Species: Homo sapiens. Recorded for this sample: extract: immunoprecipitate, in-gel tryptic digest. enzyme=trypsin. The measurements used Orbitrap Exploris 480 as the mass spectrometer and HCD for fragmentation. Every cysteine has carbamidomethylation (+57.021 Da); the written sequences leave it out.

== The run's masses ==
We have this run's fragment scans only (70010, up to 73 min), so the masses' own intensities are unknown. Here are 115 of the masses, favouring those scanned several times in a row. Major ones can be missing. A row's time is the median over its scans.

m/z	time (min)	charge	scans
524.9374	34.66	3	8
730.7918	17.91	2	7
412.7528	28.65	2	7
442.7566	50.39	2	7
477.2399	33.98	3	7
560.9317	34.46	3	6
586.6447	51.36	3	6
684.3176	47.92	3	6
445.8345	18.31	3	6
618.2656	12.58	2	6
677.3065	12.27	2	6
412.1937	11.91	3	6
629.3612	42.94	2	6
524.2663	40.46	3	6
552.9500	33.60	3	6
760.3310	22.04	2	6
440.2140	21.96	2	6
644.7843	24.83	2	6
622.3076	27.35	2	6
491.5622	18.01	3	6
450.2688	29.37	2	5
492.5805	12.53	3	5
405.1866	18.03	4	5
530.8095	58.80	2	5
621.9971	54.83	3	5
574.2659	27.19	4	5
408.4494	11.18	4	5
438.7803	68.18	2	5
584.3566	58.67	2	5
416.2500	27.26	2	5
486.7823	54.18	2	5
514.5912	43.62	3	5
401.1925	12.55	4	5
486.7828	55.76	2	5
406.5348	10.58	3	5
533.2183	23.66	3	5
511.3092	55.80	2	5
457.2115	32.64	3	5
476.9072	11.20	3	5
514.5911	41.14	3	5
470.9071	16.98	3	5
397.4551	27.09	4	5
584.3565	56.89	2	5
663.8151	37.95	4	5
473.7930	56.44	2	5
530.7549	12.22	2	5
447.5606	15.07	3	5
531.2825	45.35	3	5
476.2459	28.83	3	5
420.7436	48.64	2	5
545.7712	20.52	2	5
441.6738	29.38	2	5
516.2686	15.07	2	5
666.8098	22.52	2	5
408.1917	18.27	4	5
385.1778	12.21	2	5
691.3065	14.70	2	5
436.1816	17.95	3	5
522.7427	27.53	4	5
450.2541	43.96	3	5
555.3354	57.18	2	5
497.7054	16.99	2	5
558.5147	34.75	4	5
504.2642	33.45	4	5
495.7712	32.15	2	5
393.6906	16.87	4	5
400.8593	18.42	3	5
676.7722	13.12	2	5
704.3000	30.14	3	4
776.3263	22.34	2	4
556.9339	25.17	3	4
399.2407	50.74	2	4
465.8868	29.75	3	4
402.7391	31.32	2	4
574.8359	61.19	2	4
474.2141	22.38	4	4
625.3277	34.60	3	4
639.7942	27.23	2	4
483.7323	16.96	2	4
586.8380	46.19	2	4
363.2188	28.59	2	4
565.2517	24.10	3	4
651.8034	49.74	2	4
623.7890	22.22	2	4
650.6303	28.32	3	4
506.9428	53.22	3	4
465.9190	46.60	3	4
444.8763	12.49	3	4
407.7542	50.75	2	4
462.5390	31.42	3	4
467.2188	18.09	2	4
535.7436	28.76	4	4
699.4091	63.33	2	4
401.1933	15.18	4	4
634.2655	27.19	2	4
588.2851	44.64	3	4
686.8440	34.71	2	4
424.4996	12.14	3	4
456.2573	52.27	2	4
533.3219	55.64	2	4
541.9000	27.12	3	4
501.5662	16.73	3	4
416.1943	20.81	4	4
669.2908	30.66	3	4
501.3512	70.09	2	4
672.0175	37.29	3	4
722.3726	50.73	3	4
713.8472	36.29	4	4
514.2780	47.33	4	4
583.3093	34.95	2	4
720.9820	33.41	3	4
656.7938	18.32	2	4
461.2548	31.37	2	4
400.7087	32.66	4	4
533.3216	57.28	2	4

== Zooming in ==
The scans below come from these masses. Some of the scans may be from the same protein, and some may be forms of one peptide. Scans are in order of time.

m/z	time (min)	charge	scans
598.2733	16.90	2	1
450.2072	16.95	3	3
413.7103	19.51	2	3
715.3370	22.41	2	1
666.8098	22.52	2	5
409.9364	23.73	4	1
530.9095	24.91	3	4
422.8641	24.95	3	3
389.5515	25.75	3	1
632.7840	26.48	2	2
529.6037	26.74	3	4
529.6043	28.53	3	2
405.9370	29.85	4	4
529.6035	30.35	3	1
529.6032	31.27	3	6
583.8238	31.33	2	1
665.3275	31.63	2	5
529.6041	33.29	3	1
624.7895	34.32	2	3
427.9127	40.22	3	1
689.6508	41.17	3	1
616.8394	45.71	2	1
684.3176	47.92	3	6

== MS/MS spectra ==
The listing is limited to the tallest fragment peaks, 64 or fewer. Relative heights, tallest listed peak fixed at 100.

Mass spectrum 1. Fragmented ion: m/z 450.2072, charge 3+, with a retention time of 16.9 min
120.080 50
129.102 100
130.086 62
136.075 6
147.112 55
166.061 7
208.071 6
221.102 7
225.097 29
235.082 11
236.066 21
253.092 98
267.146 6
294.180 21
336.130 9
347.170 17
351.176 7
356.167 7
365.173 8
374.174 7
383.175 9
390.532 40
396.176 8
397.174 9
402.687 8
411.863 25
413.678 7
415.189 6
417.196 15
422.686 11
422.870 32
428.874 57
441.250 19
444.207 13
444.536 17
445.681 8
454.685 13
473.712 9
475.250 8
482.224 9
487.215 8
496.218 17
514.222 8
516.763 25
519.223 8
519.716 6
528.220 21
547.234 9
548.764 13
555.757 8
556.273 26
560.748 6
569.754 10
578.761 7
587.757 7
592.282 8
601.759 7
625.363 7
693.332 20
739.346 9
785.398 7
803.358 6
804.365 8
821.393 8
What each peak is:
120.080: immonium F
129.102: y(1)-H2O
130.086: y(1)-NH3
147.112: y(1)
225.097: a(2)
235.082: b(2)-H2O
253.092: b(2)
294.180: y(2)
336.130: b(3)-CH4SO
347.170: y(5)++
397.174: b(6)++
402.687: y(6)-NH3++
411.863: y(9)+++
428.874: prec-CH4SO+++
441.250: y(3)
444.207: prec-H2O+++
444.536: prec-NH3+++
445.681: b(7)-H2O++
454.685: b(7)++
475.250: y(7)++
516.763: y(8)-CH4SO++
519.223: b(8)-H2O++
519.716: b(8)-NH3++
528.220: b(4)
548.764: y(8)++
556.273: y(4)
592.282: b(5)-CH4SO
601.759: b(9)++
693.332: y(5)
804.365: y(6)-NH3
821.393: y(6)
Interpretation: DHM[Oxidation]KQHDFFK
Confidence: high
Source protein: Green fluorescent protein (GFP, P42212, Aequorea victoria)

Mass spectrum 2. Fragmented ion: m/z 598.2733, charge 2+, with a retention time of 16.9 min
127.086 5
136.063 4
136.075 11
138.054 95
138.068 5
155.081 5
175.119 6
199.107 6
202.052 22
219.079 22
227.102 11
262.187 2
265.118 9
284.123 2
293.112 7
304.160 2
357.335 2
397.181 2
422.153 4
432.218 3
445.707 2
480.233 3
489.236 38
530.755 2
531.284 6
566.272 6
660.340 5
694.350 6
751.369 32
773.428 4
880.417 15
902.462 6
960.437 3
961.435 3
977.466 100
What each peak is:
136.075: immonium Y
155.081: b(2)-CH4SO
175.119: y(1)
199.107: int PE-CO
219.079: b(2)
227.102: int PE
284.123: int PEG
304.160: y(2)
432.218: y(3)
480.233: y(8)-H2O++
489.236: y(8)++
531.284: y(4)
566.272: prec-CH4SO++
694.350: y(5)
751.369: y(6)
880.417: y(7)
960.437: y(8)-NH3
977.466: y(8)
Interpretation: AM[Oxidation]PEGYVQER
Confidence: high
Source protein: Green fluorescent protein (GFP, P42212, Aequorea victoria)

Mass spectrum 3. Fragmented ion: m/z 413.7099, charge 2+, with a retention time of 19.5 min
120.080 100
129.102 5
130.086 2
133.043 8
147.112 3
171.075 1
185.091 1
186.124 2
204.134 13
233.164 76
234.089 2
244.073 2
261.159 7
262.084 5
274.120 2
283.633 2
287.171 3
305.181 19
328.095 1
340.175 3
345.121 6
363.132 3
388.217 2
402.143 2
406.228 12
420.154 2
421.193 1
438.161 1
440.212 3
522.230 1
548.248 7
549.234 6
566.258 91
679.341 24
What each peak is:
120.080: immonium F
129.102: y(1)-H2O
130.086: y(1)-NH3
133.043: immonium C(cam)
147.112: y(1)
186.124: y(2)-H2O
204.134: y(2)
233.164: a(2)
234.089: int CT-CO
244.073: int CT-H2O
261.159: b(2)
262.084: int CT
274.120: int IC
283.633: y(5)++
287.171: y(3)-H2O
305.181: y(3)
340.175: y(6)++
345.121: int CTT-H2O
363.132: int CTT
388.217: y(4)-H2O
406.228: y(4)
420.154: int CTTG
421.193: b(3)
548.248: y(5)-H2O
549.234: y(5)-NH3
566.258: y(5)
679.341: y(6)
Interpretation: FICTTGK
Confidence: high
Source protein: Green fluorescent protein (GFP, P42212, Aequorea victoria)

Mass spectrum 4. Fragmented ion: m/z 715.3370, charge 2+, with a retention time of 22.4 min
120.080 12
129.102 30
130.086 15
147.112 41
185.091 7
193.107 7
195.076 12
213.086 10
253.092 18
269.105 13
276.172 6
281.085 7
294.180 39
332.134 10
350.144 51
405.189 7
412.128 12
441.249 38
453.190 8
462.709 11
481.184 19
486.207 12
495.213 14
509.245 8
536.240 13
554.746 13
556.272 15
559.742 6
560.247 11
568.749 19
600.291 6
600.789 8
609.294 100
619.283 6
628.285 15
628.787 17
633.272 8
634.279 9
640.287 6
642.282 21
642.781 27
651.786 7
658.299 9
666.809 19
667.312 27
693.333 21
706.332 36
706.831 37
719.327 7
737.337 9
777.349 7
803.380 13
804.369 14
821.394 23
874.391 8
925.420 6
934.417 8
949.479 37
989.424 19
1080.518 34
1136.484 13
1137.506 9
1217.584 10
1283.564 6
Relative to scan 1, this peptide measures about 81.06 Da heavier. Recurring here: that scan's y(1), y(2), y(3), y(4), y(5) and y(6). Moved by the same mass, divided by the ion's charge: that scan's b(7)++ to 495.213 (b(8)++ here), b(9)++ to 642.282 (b(10)++ here).
What each peak is:
120.080: immonium F
129.102: y(1)-H2O
130.086: y(1)-NH3
147.112: y(1)
185.091: a(2)
195.076: b(2)-H2O
213.086: b(2)
253.092: int DH
269.105: int HM
276.172: y(2)-H2O
294.180: y(2)
332.134: b(3)-H2O
350.144: b(3)
441.249: y(3)
453.190: a(4)
481.184: b(4)
486.207: b(8)-H2O++
495.213: b(8)++
509.245: int KQHD
556.272: y(4)
559.742: b(9)-H2O++
568.749: b(9)++
600.291: y(9)-H2O++
600.789: y(9)-NH3++
609.294: y(9)++
633.272: b(10)-H2O++
642.282: b(10)++
642.781: b(10)++ isotope
658.299: y(10)-NH3++
666.809: y(10)++
667.312: y(10)++ isotope
693.333: y(5)
706.332: prec-H2O++
706.831: prec-H2O++ isotope
719.327: b(6)-H2O
737.337: b(6)
803.380: y(6)-H2O
804.369: y(6)-NH3
821.394: y(6)
874.391: b(7)
949.479: y(7)
989.424: b(8)
1080.518: y(8)
1136.484: b(9)
1217.584: y(9)
1283.564: b(10)
Interpretation: PDHMKQHDFFK
Confidence: high
Source protein: Green fluorescent protein (GFP, P42212, Aequorea victoria)

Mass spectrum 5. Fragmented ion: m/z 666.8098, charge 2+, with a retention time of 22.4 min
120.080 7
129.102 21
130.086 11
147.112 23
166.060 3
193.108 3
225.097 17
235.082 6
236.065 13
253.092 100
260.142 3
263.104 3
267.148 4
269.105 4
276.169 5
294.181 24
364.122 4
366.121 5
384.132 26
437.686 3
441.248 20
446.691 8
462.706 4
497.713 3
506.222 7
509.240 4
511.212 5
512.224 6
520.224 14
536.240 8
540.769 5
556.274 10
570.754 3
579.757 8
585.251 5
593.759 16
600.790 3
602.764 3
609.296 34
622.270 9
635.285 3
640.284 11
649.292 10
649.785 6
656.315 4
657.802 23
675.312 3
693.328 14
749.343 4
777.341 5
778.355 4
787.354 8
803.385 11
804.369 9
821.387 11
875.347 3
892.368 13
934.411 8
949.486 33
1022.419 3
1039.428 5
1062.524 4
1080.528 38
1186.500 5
Relative to scan 1, the neutral mass is about 15.99 Da lighter. The peaks in common include scan 1's b(2), y(1), y(2), y(3), y(4), y(5) and y(6). Shifted by that mass, divided by the ion's charge: that scan's b(4) to 512.224, b(7)++ to 446.691, b(9)++ to 593.759, y(8)++ to 540.769.
What each peak is:
120.080: immonium F
129.102: y(1)-H2O
130.086: y(1)-NH3
147.112: y(1)
225.097: a(2)
235.082: b(2)-H2O
253.092: b(2)
260.142: int MK
269.105: int HM
276.169: y(2)-H2O
294.181: y(2)
366.121: b(3)-H2O
384.132: b(3)
437.686: b(7)-H2O++
441.248: y(3)
446.691: b(7)++
511.212: b(8)-H2O++
512.224: b(4)
520.224: b(8)++
540.769: y(8)++
556.274: y(4)
585.251: b(9)-NH3++
593.759: b(9)++
600.790: y(9)-NH3++
609.296: y(9)++
622.270: b(5)-H2O
640.284: b(5)
657.802: prec-H2O++
675.312: y(5)-H2O
693.328: y(5)
749.343: a(6)
777.341: b(6)
803.385: y(6)-H2O
804.369: y(6)-NH3
821.387: y(6)
875.347: b(7)-NH3
892.368: b(7)
949.486: y(7)
1022.419: b(8)-NH3
1039.428: b(8)
1062.524: y(8)-H2O
1080.528: y(8)
1186.500: b(9)
Interpretation: DHMKQHDFFK
Confidence: high
Source protein: Green fluorescent protein (GFP, P42212, Aequorea victoria)

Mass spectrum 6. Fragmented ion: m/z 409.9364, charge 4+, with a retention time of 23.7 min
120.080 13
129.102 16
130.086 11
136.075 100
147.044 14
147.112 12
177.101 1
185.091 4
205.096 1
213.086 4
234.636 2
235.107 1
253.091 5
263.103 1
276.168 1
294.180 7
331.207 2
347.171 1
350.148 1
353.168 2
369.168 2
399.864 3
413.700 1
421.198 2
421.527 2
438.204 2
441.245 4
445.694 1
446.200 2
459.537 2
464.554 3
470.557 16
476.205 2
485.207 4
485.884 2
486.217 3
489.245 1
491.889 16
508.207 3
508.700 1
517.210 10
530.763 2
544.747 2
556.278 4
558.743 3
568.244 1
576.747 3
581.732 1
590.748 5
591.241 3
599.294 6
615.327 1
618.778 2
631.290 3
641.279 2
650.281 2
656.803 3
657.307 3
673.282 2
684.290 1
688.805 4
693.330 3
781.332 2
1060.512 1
Compared with scan 1, this peptide measures about 288.12 Da heavier. The peaks in common include that scan's y(1), y(2), y(3), y(4), y(5) and y(5)++.
What each peak is:
120.080: immonium F
129.102: y(1)-H2O
130.086: y(1)-NH3
136.075: immonium Y
147.112: y(1)
185.091: int PD-CO
213.086: int PD
235.107: int DF-CO
253.091: int DH
263.103: int DF
276.168: y(2)-H2O
294.180: y(2)
347.171: y(5)++
369.168: y(11)++++
421.198: y(9)+++
441.245: y(3)
459.537: y(10)+++
489.245: y(7)++
491.889: y(11)+++
556.278: y(4)
599.294: y(9)-CH4SO++
631.290: y(9)++
656.803: y(10)-CH4SO++
657.307: y(10)-CH4SO++ isotope
688.805: y(10)++
693.330: y(5)
781.332: int PDHM[Oxidation]K[Formyl]Q
1060.512: y(8)-CH4SO
Interpretation: YPDHM[Oxidation]K[Formyl]QHDFFK
Confidence: fairly high
Source protein: Green fluorescent protein (GFP, P42212, Aequorea victoria)

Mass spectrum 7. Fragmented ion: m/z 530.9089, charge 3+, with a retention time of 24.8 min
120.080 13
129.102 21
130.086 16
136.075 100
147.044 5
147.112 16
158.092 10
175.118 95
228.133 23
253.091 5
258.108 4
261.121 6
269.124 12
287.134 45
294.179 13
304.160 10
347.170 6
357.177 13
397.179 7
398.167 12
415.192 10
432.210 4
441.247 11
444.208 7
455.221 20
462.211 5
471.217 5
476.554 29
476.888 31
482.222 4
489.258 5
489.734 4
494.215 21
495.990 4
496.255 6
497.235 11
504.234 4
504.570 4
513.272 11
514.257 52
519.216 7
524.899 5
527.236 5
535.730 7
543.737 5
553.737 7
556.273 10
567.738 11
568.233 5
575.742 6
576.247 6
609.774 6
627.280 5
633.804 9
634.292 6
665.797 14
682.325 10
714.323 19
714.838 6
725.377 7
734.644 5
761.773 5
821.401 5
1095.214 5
Compared with scan 6, the neutral mass is about 46.01 Da lighter. Recurring here: scan 6's y(1), y(2), y(3), y(4) and y(5)++. Moved by the same mass, divided by the ion's charge: that scan's y(10)++ to 665.797, y(11)+++ to 476.554.
What each peak is:
120.080: immonium F
129.102: y(1)-H2O
130.086: y(1)-NH3
136.075: immonium Y
147.112: y(1)
261.121: b(2)
294.179: y(2)
347.170: y(5)++
441.247: y(3)
476.554: y(11)+++
476.888: y(11)+++ isotope
524.899: prec-H2O+++
556.273: y(4)
575.742: b(9)++
576.247: b(9)++ isotope
633.804: y(10)-CH4SO++
665.797: y(10)++
682.325: y(11)-CH4SO++
714.323: y(11)++
821.401: y(6)
Interpretation: YPD[Dehydrated]HM[Oxidation]KQHDFFK
Confidence: fairly high
Source protein: Green fluorescent protein (GFP, P42212, Aequorea victoria)

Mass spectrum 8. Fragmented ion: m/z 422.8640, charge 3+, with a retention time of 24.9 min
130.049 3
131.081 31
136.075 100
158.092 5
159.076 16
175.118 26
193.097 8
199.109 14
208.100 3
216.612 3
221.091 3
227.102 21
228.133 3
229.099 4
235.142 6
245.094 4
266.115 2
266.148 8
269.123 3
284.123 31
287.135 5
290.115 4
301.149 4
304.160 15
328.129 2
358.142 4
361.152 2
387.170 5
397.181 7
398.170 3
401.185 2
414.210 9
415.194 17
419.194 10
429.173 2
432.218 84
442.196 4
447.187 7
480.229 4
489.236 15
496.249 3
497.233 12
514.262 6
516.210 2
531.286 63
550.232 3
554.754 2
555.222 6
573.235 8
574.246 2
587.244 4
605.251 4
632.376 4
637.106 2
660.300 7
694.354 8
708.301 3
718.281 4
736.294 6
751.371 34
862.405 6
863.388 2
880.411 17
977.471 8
Compared with scan 2, the neutral mass is about 71.04 Da heavier. Recurring here: scan 2's y(2), y(3), y(4), y(5), y(6), y(7), y(8) and y(8)++. Moved by the same mass: scan 2's b(2) to 290.115 (b(3) here).
What each peak is:
131.081: a(2)
136.075: immonium Y
158.092: y(1)-NH3
159.076: b(2)
175.118: y(1)
193.097: int GY-CO
199.109: int PE-CO
208.100: y(3)-NH3++
216.612: y(3)++
221.091: int GY
227.102: int PE
228.133: int VQ
229.099: int MP
266.148: y(4)++
284.123: int PEG
287.135: y(2)-NH3
290.115: b(3)
304.160: y(2)
358.142: int MPE
387.170: b(4)
414.210: y(3)-H2O
415.194: y(3)-NH3
432.218: y(3)
447.187: int PEGY
480.229: y(8)-H2O++
489.236: y(8)++
514.262: y(4)-NH3
516.210: b(5)
531.286: y(4)
554.754: y(9)++
555.222: b(6)-H2O
573.235: b(6)
694.354: y(5)
708.301: a(7)
718.281: b(7)-H2O
736.294: b(7)
751.371: y(6)
862.405: y(7)-H2O
863.388: y(7)-NH3
880.411: y(7)
977.471: y(8)
Interpretation: SAMPEGYVQER
Confidence: high
Source protein: Green fluorescent protein (GFP, P42212, Aequorea victoria)

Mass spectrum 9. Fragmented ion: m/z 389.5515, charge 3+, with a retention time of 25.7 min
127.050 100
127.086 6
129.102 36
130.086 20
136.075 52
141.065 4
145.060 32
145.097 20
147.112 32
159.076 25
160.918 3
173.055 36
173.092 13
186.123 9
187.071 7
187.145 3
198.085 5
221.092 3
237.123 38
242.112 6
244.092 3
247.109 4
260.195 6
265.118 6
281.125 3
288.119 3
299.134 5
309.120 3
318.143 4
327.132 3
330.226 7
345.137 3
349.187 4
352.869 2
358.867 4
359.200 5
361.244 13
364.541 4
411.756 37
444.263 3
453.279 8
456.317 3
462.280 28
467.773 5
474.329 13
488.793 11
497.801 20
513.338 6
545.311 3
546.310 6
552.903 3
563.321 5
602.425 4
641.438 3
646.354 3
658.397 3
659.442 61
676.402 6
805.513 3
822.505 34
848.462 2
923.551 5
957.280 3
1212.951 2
What each peak is:
129.102: y(1)-H2O
130.086: y(1)-NH3
136.075: immonium Y
145.060: a(2)
145.097: int AT-CO
147.112: y(1)
159.076: int DA-CO
173.055: b(2)
173.092: int AT
186.123: int GK
187.071: int DA
221.092: int YG
237.123: int TY-CO
244.092: b(3)
247.109: int TY-H2O
260.195: y(2)
265.118: int TY
288.119: int DAT
327.132: b(4)-H2O
330.226: y(6)++
345.137: b(4)
349.187: int YGK
361.244: y(3)
411.756: y(7)++
453.279: y(8)-H2O++
456.317: y(4)-H2O
462.280: y(8)++
474.329: y(4)
488.793: y(9)-H2O++
497.801: y(9)++
546.310: y(10)-H2O++
602.425: y(5)
641.438: y(6)-H2O
659.442: y(6)
822.505: y(7)
923.551: y(8)
Interpretation: GDATYGKLTLK
Confidence: high
Source protein: Green fluorescent protein (GFP, P42212, Aequorea victoria)

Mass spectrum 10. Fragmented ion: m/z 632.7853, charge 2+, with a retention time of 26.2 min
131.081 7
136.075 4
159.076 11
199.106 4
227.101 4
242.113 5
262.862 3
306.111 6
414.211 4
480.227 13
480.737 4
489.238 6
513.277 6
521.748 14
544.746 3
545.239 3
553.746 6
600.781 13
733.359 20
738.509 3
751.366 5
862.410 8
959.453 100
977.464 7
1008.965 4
What each peak is:
131.081: a(2)
136.075: immonium Y
159.076: b(2)
199.106: int PE-CO
227.101: int PE
242.113: b(3)-CH4SO
306.111: b(3)
414.211: y(3)
480.227: y(8)++
513.277: y(4)
521.748: y(9)-CH4SO++
544.746: y(9)-H2O++
545.239: y(9)-NH3++
553.746: y(9)++
600.781: prec-CH4SO++
733.359: y(6)
862.410: y(7)
959.453: y(8)
Interpretation: SAM[Oxidation]PEGYVQE[Dehydrated]R
Confidence: fairly high
Source protein: Green fluorescent protein (GFP, P42212, Aequorea victoria)

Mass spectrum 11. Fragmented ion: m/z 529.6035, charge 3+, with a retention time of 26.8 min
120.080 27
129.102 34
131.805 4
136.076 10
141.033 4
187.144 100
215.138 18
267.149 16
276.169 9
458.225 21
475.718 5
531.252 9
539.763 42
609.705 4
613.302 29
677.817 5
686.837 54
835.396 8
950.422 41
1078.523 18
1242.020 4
What each peak is:
120.080: immonium F
136.076: immonium Y
187.144: a(2)
215.138: b(2)
276.169: y(2)
458.225: y(11)+++
475.718: y(8)++
531.252: y(9)-NH3++
539.763: y(9)++
613.302: y(10)++
686.837: y(11)++
835.396: y(7)
950.422: y(8)
1078.523: y(9)
Interpretation: TIFFKDD[Dehydrated]GNYKTR
Confidence: medium
Alternatives: TIFFKD[Dehydrated]DGNYKTR (very low); TIFFKDDGNYKT[Dehydrated]R (very low)
Source protein: Green fluorescent protein (GFP, P42212, Aequorea victoria)

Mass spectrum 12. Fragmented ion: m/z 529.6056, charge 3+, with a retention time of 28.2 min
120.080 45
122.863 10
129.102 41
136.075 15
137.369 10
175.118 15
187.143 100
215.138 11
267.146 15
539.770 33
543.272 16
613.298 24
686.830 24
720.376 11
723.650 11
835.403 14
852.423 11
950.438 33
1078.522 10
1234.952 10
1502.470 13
What each peak is:
120.080: immonium F
136.075: immonium Y
175.118: y(1)
187.143: a(2)
215.138: b(2)
539.770: y(9)++
613.298: y(10)++
686.830: y(11)++
720.376: y(6)
835.403: y(7)
950.438: y(8)
1078.522: y(9)
Interpretation: TIFFKDDGNYKT[Dehydrated]R
Confidence: medium
Alternatives: TIFFKDD[Dehydrated]GNYKTR (very low)
Source protein: Green fluorescent protein (GFP, P42212, Aequorea victoria)

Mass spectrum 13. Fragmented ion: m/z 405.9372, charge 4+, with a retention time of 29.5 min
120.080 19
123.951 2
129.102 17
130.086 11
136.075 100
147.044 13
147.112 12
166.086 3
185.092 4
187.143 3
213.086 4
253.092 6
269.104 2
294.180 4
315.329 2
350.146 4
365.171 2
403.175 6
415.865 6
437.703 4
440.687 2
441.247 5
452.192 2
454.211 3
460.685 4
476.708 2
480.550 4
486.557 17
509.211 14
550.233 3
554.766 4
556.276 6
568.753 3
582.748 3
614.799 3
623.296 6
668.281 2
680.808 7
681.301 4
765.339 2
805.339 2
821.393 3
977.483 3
Relative to scan 6, this peptide measures about 16.00 Da lighter. Shared peaks include that scan's y(1), y(2), y(3) and y(4). Shifted by that mass, divided by the ion's charge: that scan's y(9)++ to 623.296, y(9)+++ to 415.865, y(10)++ to 680.808, y(10)+++ to 454.211, y(11)+++ to 486.557.
What each peak is:
120.080: immonium F
129.102: y(1)-H2O
130.086: y(1)-NH3
136.075: immonium Y
147.112: y(1)
185.092: int PD-CO
213.086: int PD
253.092: int DH
294.180: y(2)
350.146: int PDH
365.171: y(11)++++
415.865: y(9)+++
441.247: y(3)
454.211: y(10)+++
486.557: y(11)+++
554.766: y(8)++
556.276: y(4)
623.296: y(9)++
680.808: y(10)++
765.339: int PDHMK[Formyl]Q
821.393: y(6)
977.483: y(7)
Interpretation: YPDHMK[Formyl]QHDFFK
Confidence: fairly high
Source protein: Green fluorescent protein (GFP, P42212, Aequorea victoria)

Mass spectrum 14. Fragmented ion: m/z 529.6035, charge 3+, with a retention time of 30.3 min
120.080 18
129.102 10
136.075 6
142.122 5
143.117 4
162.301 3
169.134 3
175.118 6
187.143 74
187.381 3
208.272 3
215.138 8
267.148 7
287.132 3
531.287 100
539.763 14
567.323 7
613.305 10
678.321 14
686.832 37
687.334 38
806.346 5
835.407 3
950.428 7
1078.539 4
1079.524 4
What each peak is:
120.080: immonium F
136.075: immonium Y
175.118: y(1)
187.143: a(2)
215.138: b(2)
539.763: y(9)++
567.323: y(4)
613.305: y(10)++
678.321: y(11)-NH3++
686.832: y(11)++
687.334: y(11)++ isotope
835.407: y(7)
950.428: y(8)
Interpretation: TIFFKDD[Dehydrated]GNYKTR
Confidence: medium
Alternatives: TIFFKD[Dehydrated]DGNYKTR (very low)
Source protein: Green fluorescent protein (GFP, P42212, Aequorea victoria)

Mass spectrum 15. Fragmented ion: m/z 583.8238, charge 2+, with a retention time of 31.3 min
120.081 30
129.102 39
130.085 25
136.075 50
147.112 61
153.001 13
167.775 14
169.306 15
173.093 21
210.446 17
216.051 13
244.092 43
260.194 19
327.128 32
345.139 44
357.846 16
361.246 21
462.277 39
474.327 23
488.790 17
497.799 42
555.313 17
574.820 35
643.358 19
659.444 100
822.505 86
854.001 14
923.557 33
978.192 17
Same neutral mass as scan 9, at another charge, but 6 min later. The peaks in common include that scan's y(2), y(3), y(4), y(6), y(7), y(8), y(8)++ and y(9)++.
What each peak is:
129.102: y(1)-H2O
130.085: y(1)-NH3
136.075: immonium Y
147.112: y(1)
173.093: int AT
244.092: b(3)
260.194: y(2)
327.128: b(4)-H2O
345.139: b(4)
361.246: y(3)
462.277: y(8)++
474.327: y(4)
488.790: y(9)-H2O++
497.799: y(9)++
555.313: y(10)++
574.820: prec-H2O++
659.444: y(6)
822.505: y(7)
923.557: y(8)
Interpretation: GDATYGKLTLK
Confidence: high
Source protein: Green fluorescent protein (GFP, P42212, Aequorea victoria)

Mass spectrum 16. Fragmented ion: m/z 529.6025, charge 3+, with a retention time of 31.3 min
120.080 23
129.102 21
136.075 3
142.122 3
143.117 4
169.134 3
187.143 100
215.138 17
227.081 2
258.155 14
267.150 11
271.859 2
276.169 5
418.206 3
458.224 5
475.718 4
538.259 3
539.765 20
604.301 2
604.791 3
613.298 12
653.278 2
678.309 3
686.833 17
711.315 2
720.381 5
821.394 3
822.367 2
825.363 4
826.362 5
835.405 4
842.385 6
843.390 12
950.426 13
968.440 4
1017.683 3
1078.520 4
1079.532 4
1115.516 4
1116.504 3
What each peak is: none made
Interpretation: no peptide assigned

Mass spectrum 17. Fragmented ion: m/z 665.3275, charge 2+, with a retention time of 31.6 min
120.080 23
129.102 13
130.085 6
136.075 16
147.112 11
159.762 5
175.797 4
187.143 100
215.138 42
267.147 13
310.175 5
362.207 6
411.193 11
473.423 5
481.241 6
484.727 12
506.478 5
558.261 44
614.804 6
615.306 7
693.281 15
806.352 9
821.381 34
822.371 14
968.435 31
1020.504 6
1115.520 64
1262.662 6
What each peak is:
120.080: immonium F
129.102: y(1)-H2O
130.085: y(1)-NH3
136.075: immonium Y
147.112: y(1)
187.143: a(2)
215.138: b(2)
310.175: y(2)
362.207: b(3)
411.193: y(7)++
481.241: y(4)
484.727: y(8)++
558.261: y(9)++
614.804: y(10)++
615.306: y(10)++ isotope
693.281: y(6)
821.381: y(7)
968.435: y(8)
1115.520: y(9)
Interpretation: TIFFKD[Dehydrated]DGNYK
Confidence: low
Alternatives: TIFFKDD[Dehydrated]GNYK (low)
Source protein: Green fluorescent protein (GFP, P42212, Aequorea victoria)

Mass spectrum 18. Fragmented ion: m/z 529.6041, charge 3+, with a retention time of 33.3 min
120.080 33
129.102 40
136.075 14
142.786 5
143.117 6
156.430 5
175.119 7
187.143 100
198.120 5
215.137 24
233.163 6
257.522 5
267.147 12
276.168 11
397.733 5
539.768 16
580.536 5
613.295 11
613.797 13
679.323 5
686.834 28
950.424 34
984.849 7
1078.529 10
What each peak is:
120.080: immonium F
136.075: immonium Y
175.119: y(1)
187.143: a(2)
215.137: b(2)
276.168: y(2)
539.768: y(9)++
613.295: y(10)++
613.797: y(10)++ isotope
686.834: y(11)++
950.424: y(8)
1078.529: y(9)
Interpretation: TIFFKD[Dehydrated]DGNYKTR
Confidence: low
Alternatives: TIFFKDD[Dehydrated]GNYKTR (low)
Source protein: Green fluorescent protein (GFP, P42212, Aequorea victoria)

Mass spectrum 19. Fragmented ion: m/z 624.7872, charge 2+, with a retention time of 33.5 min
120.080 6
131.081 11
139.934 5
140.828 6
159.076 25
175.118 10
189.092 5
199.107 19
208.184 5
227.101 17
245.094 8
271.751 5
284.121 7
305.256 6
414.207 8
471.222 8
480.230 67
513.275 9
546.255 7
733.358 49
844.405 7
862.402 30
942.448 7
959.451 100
Compared with scan 10, the neutral mass is about 16.00 Da lighter. Recurring here: scan 10's b(2), y(3), y(4), y(6), y(7), y(8) and y(8)++.
What each peak is:
131.081: a(2)
159.076: b(2)
175.118: y(1)
199.107: int PE-CO
227.101: int PE
284.121: int PEG
414.207: y(3)
471.222: y(8)-H2O++
480.230: y(8)++
513.275: y(4)
546.255: int PEGYV
733.358: y(6)
862.402: y(7)
959.451: y(8)
Interpretation: SAMPEGYVQE[Dehydrated]R
Confidence: fairly high
Source protein: Green fluorescent protein (GFP, P42212, Aequorea victoria)

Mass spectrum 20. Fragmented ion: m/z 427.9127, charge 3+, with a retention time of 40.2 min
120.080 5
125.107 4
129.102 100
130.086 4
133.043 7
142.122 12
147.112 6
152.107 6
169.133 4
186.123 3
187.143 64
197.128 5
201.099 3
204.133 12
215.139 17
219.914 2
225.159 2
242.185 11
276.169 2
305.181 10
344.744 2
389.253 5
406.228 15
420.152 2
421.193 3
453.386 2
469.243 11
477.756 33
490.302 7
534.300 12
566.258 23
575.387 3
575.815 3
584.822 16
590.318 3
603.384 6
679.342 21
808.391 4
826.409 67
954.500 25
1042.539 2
Relative to scan 3, the neutral mass is about 455.31 Da heavier. Shared peaks include that scan's y(1), y(2), y(3), y(4), y(5) and y(6).
What each peak is:
120.080: immonium F
129.102: y(1)-H2O
130.086: y(1)-NH3
133.043: immonium C(cam)
147.112: y(1)
186.123: y(2)-H2O
187.143: a(2)
197.128: b(2)-H2O
204.133: y(2)
215.139: b(2)
242.185: int LK
276.169: int KF
305.181: y(3)
389.253: int LKF
406.228: y(4)
420.152: int CTTG
469.243: y(8)-NH3++
477.756: y(8)++
490.302: int TLKF
534.300: y(9)++
566.258: y(5)
575.387: a(5)
575.815: y(10)-H2O++
584.822: y(10)++
603.384: b(5)
679.342: y(6)
808.391: y(7)-H2O
826.409: y(7)
954.500: y(8)
Interpretation: LTLKFICTTGK
Confidence: high
Source protein: Green fluorescent protein (GFP, P42212, Aequorea victoria)

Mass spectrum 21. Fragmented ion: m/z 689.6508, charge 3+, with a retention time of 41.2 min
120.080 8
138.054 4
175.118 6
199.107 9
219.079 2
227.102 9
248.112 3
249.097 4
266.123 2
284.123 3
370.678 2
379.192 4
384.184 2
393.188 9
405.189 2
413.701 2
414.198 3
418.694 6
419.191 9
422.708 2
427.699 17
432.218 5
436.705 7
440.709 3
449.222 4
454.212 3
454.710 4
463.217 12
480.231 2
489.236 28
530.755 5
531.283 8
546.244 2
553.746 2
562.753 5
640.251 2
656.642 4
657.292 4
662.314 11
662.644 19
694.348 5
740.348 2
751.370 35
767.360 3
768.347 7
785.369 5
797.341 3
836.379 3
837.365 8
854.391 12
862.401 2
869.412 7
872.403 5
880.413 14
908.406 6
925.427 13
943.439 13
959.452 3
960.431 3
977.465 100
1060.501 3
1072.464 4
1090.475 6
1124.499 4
What each peak is: none made
Interpretation: unknown

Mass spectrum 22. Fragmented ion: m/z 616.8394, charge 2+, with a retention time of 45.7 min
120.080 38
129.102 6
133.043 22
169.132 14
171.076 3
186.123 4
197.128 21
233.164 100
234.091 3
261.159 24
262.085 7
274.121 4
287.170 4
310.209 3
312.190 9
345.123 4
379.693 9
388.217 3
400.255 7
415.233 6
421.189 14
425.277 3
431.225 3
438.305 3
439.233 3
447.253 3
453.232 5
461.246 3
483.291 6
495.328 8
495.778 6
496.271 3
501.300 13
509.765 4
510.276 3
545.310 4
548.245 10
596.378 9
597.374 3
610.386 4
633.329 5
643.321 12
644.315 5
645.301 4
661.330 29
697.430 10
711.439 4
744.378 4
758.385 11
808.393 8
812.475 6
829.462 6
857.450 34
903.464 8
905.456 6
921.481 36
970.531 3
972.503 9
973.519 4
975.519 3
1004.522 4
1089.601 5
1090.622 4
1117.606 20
Against scan 3, the neutral mass is about 406.26 Da heavier. The peaks in common include that scan's b(2) and b(3). Moved by the same mass: scan 3's y(2) to 610.386 (y(6) here), y(3) to 711.439 (y(7) here), y(4) to 812.475 (y(8) here), y(5) to 972.503 (y(9) here).
What each peak is:
120.080: immonium F
133.043: immonium C(cam)
186.123: int GK
197.128: y(2)-H2O
233.164: a(2)
234.091: int CT-CO
261.159: b(2)
262.085: int CT
274.121: int IC
287.170: int TGK
310.209: int LPV
312.190: y(3)
388.217: int TTGK
400.255: int TGKL
421.189: b(3)
425.277: y(4)
438.305: int KLPV
461.246: b(8)++
509.765: b(9)++
610.386: y(6)
711.439: y(7)
808.393: b(7)
812.475: y(8)
903.464: b(8)-H2O
921.481: b(8)
972.503: y(9)
1089.601: a(10)
1117.606: b(10)
Interpretation: FICTTGKLPVP
Confidence: high
Source protein: Green fluorescent protein (GFP, P42212, Aequorea victoria)

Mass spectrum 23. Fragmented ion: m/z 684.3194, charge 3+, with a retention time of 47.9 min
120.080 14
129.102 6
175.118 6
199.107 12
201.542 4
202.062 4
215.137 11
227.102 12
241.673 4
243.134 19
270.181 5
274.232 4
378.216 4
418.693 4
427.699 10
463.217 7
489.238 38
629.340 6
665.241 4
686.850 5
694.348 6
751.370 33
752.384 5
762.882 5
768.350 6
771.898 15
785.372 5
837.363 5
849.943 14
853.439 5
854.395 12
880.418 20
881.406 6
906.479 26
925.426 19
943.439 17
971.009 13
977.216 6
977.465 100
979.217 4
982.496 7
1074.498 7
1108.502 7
What each peak is: none made
Interpretation: unassigned

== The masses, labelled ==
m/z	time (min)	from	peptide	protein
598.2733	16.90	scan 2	AM[Oxidation]PEGYVQER	GFP
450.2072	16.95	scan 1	DHM[Oxidation]KQHDFFK	GFP
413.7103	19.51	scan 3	FICTTGK	GFP
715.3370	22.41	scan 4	PDHMKQHDFFK	GFP
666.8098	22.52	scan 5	DHMKQHDFFK	GFP
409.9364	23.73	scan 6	YPDHM[Oxidation]K[Formyl]QHDFFK	GFP
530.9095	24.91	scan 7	YPD[Dehydrated]HM[Oxidation]KQHDFFK	GFP
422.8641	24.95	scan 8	SAMPEGYVQER	GFP
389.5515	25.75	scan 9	GDATYGKLTLK	GFP
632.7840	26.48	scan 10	SAM[Oxidation]PEGYVQE[Dehydrated]R	GFP
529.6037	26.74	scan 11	TIFFKDD[Dehydrated]GNYKTR (site uncertain)	GFP
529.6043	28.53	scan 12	TIFFKDDGNYKT[Dehydrated]R (site uncertain)	GFP
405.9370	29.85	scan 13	YPDHMK[Formyl]QHDFFK	GFP
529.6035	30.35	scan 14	TIFFKDD[Dehydrated]GNYKTR (site uncertain)	GFP
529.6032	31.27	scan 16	not assigned	-
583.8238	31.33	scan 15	GDATYGKLTLK	GFP
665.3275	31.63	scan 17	TIFFKD[Dehydrated]DGNYK (site uncertain)	GFP
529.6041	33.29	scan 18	TIFFKD[Dehydrated]DGNYKTR (site uncertain)	GFP
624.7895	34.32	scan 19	SAMPEGYVQE[Dehydrated]R	GFP
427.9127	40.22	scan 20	LTLKFICTTGK	GFP
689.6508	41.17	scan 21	not assigned	-
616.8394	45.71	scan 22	FICTTGKLPVP	GFP
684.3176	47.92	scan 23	not assigned	-

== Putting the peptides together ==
- Scans 1, 2, 3, 4, 5, 6, 7, 8, 9, 10, 11, 12, 13, 14, 15, 17, 18, 19, 20 and 22: 11 peptides of Green fluorescent protein (GFP, P42212, Aequorea victoria). These scans cover residues 35-56 and 74-109 of its 238 residues.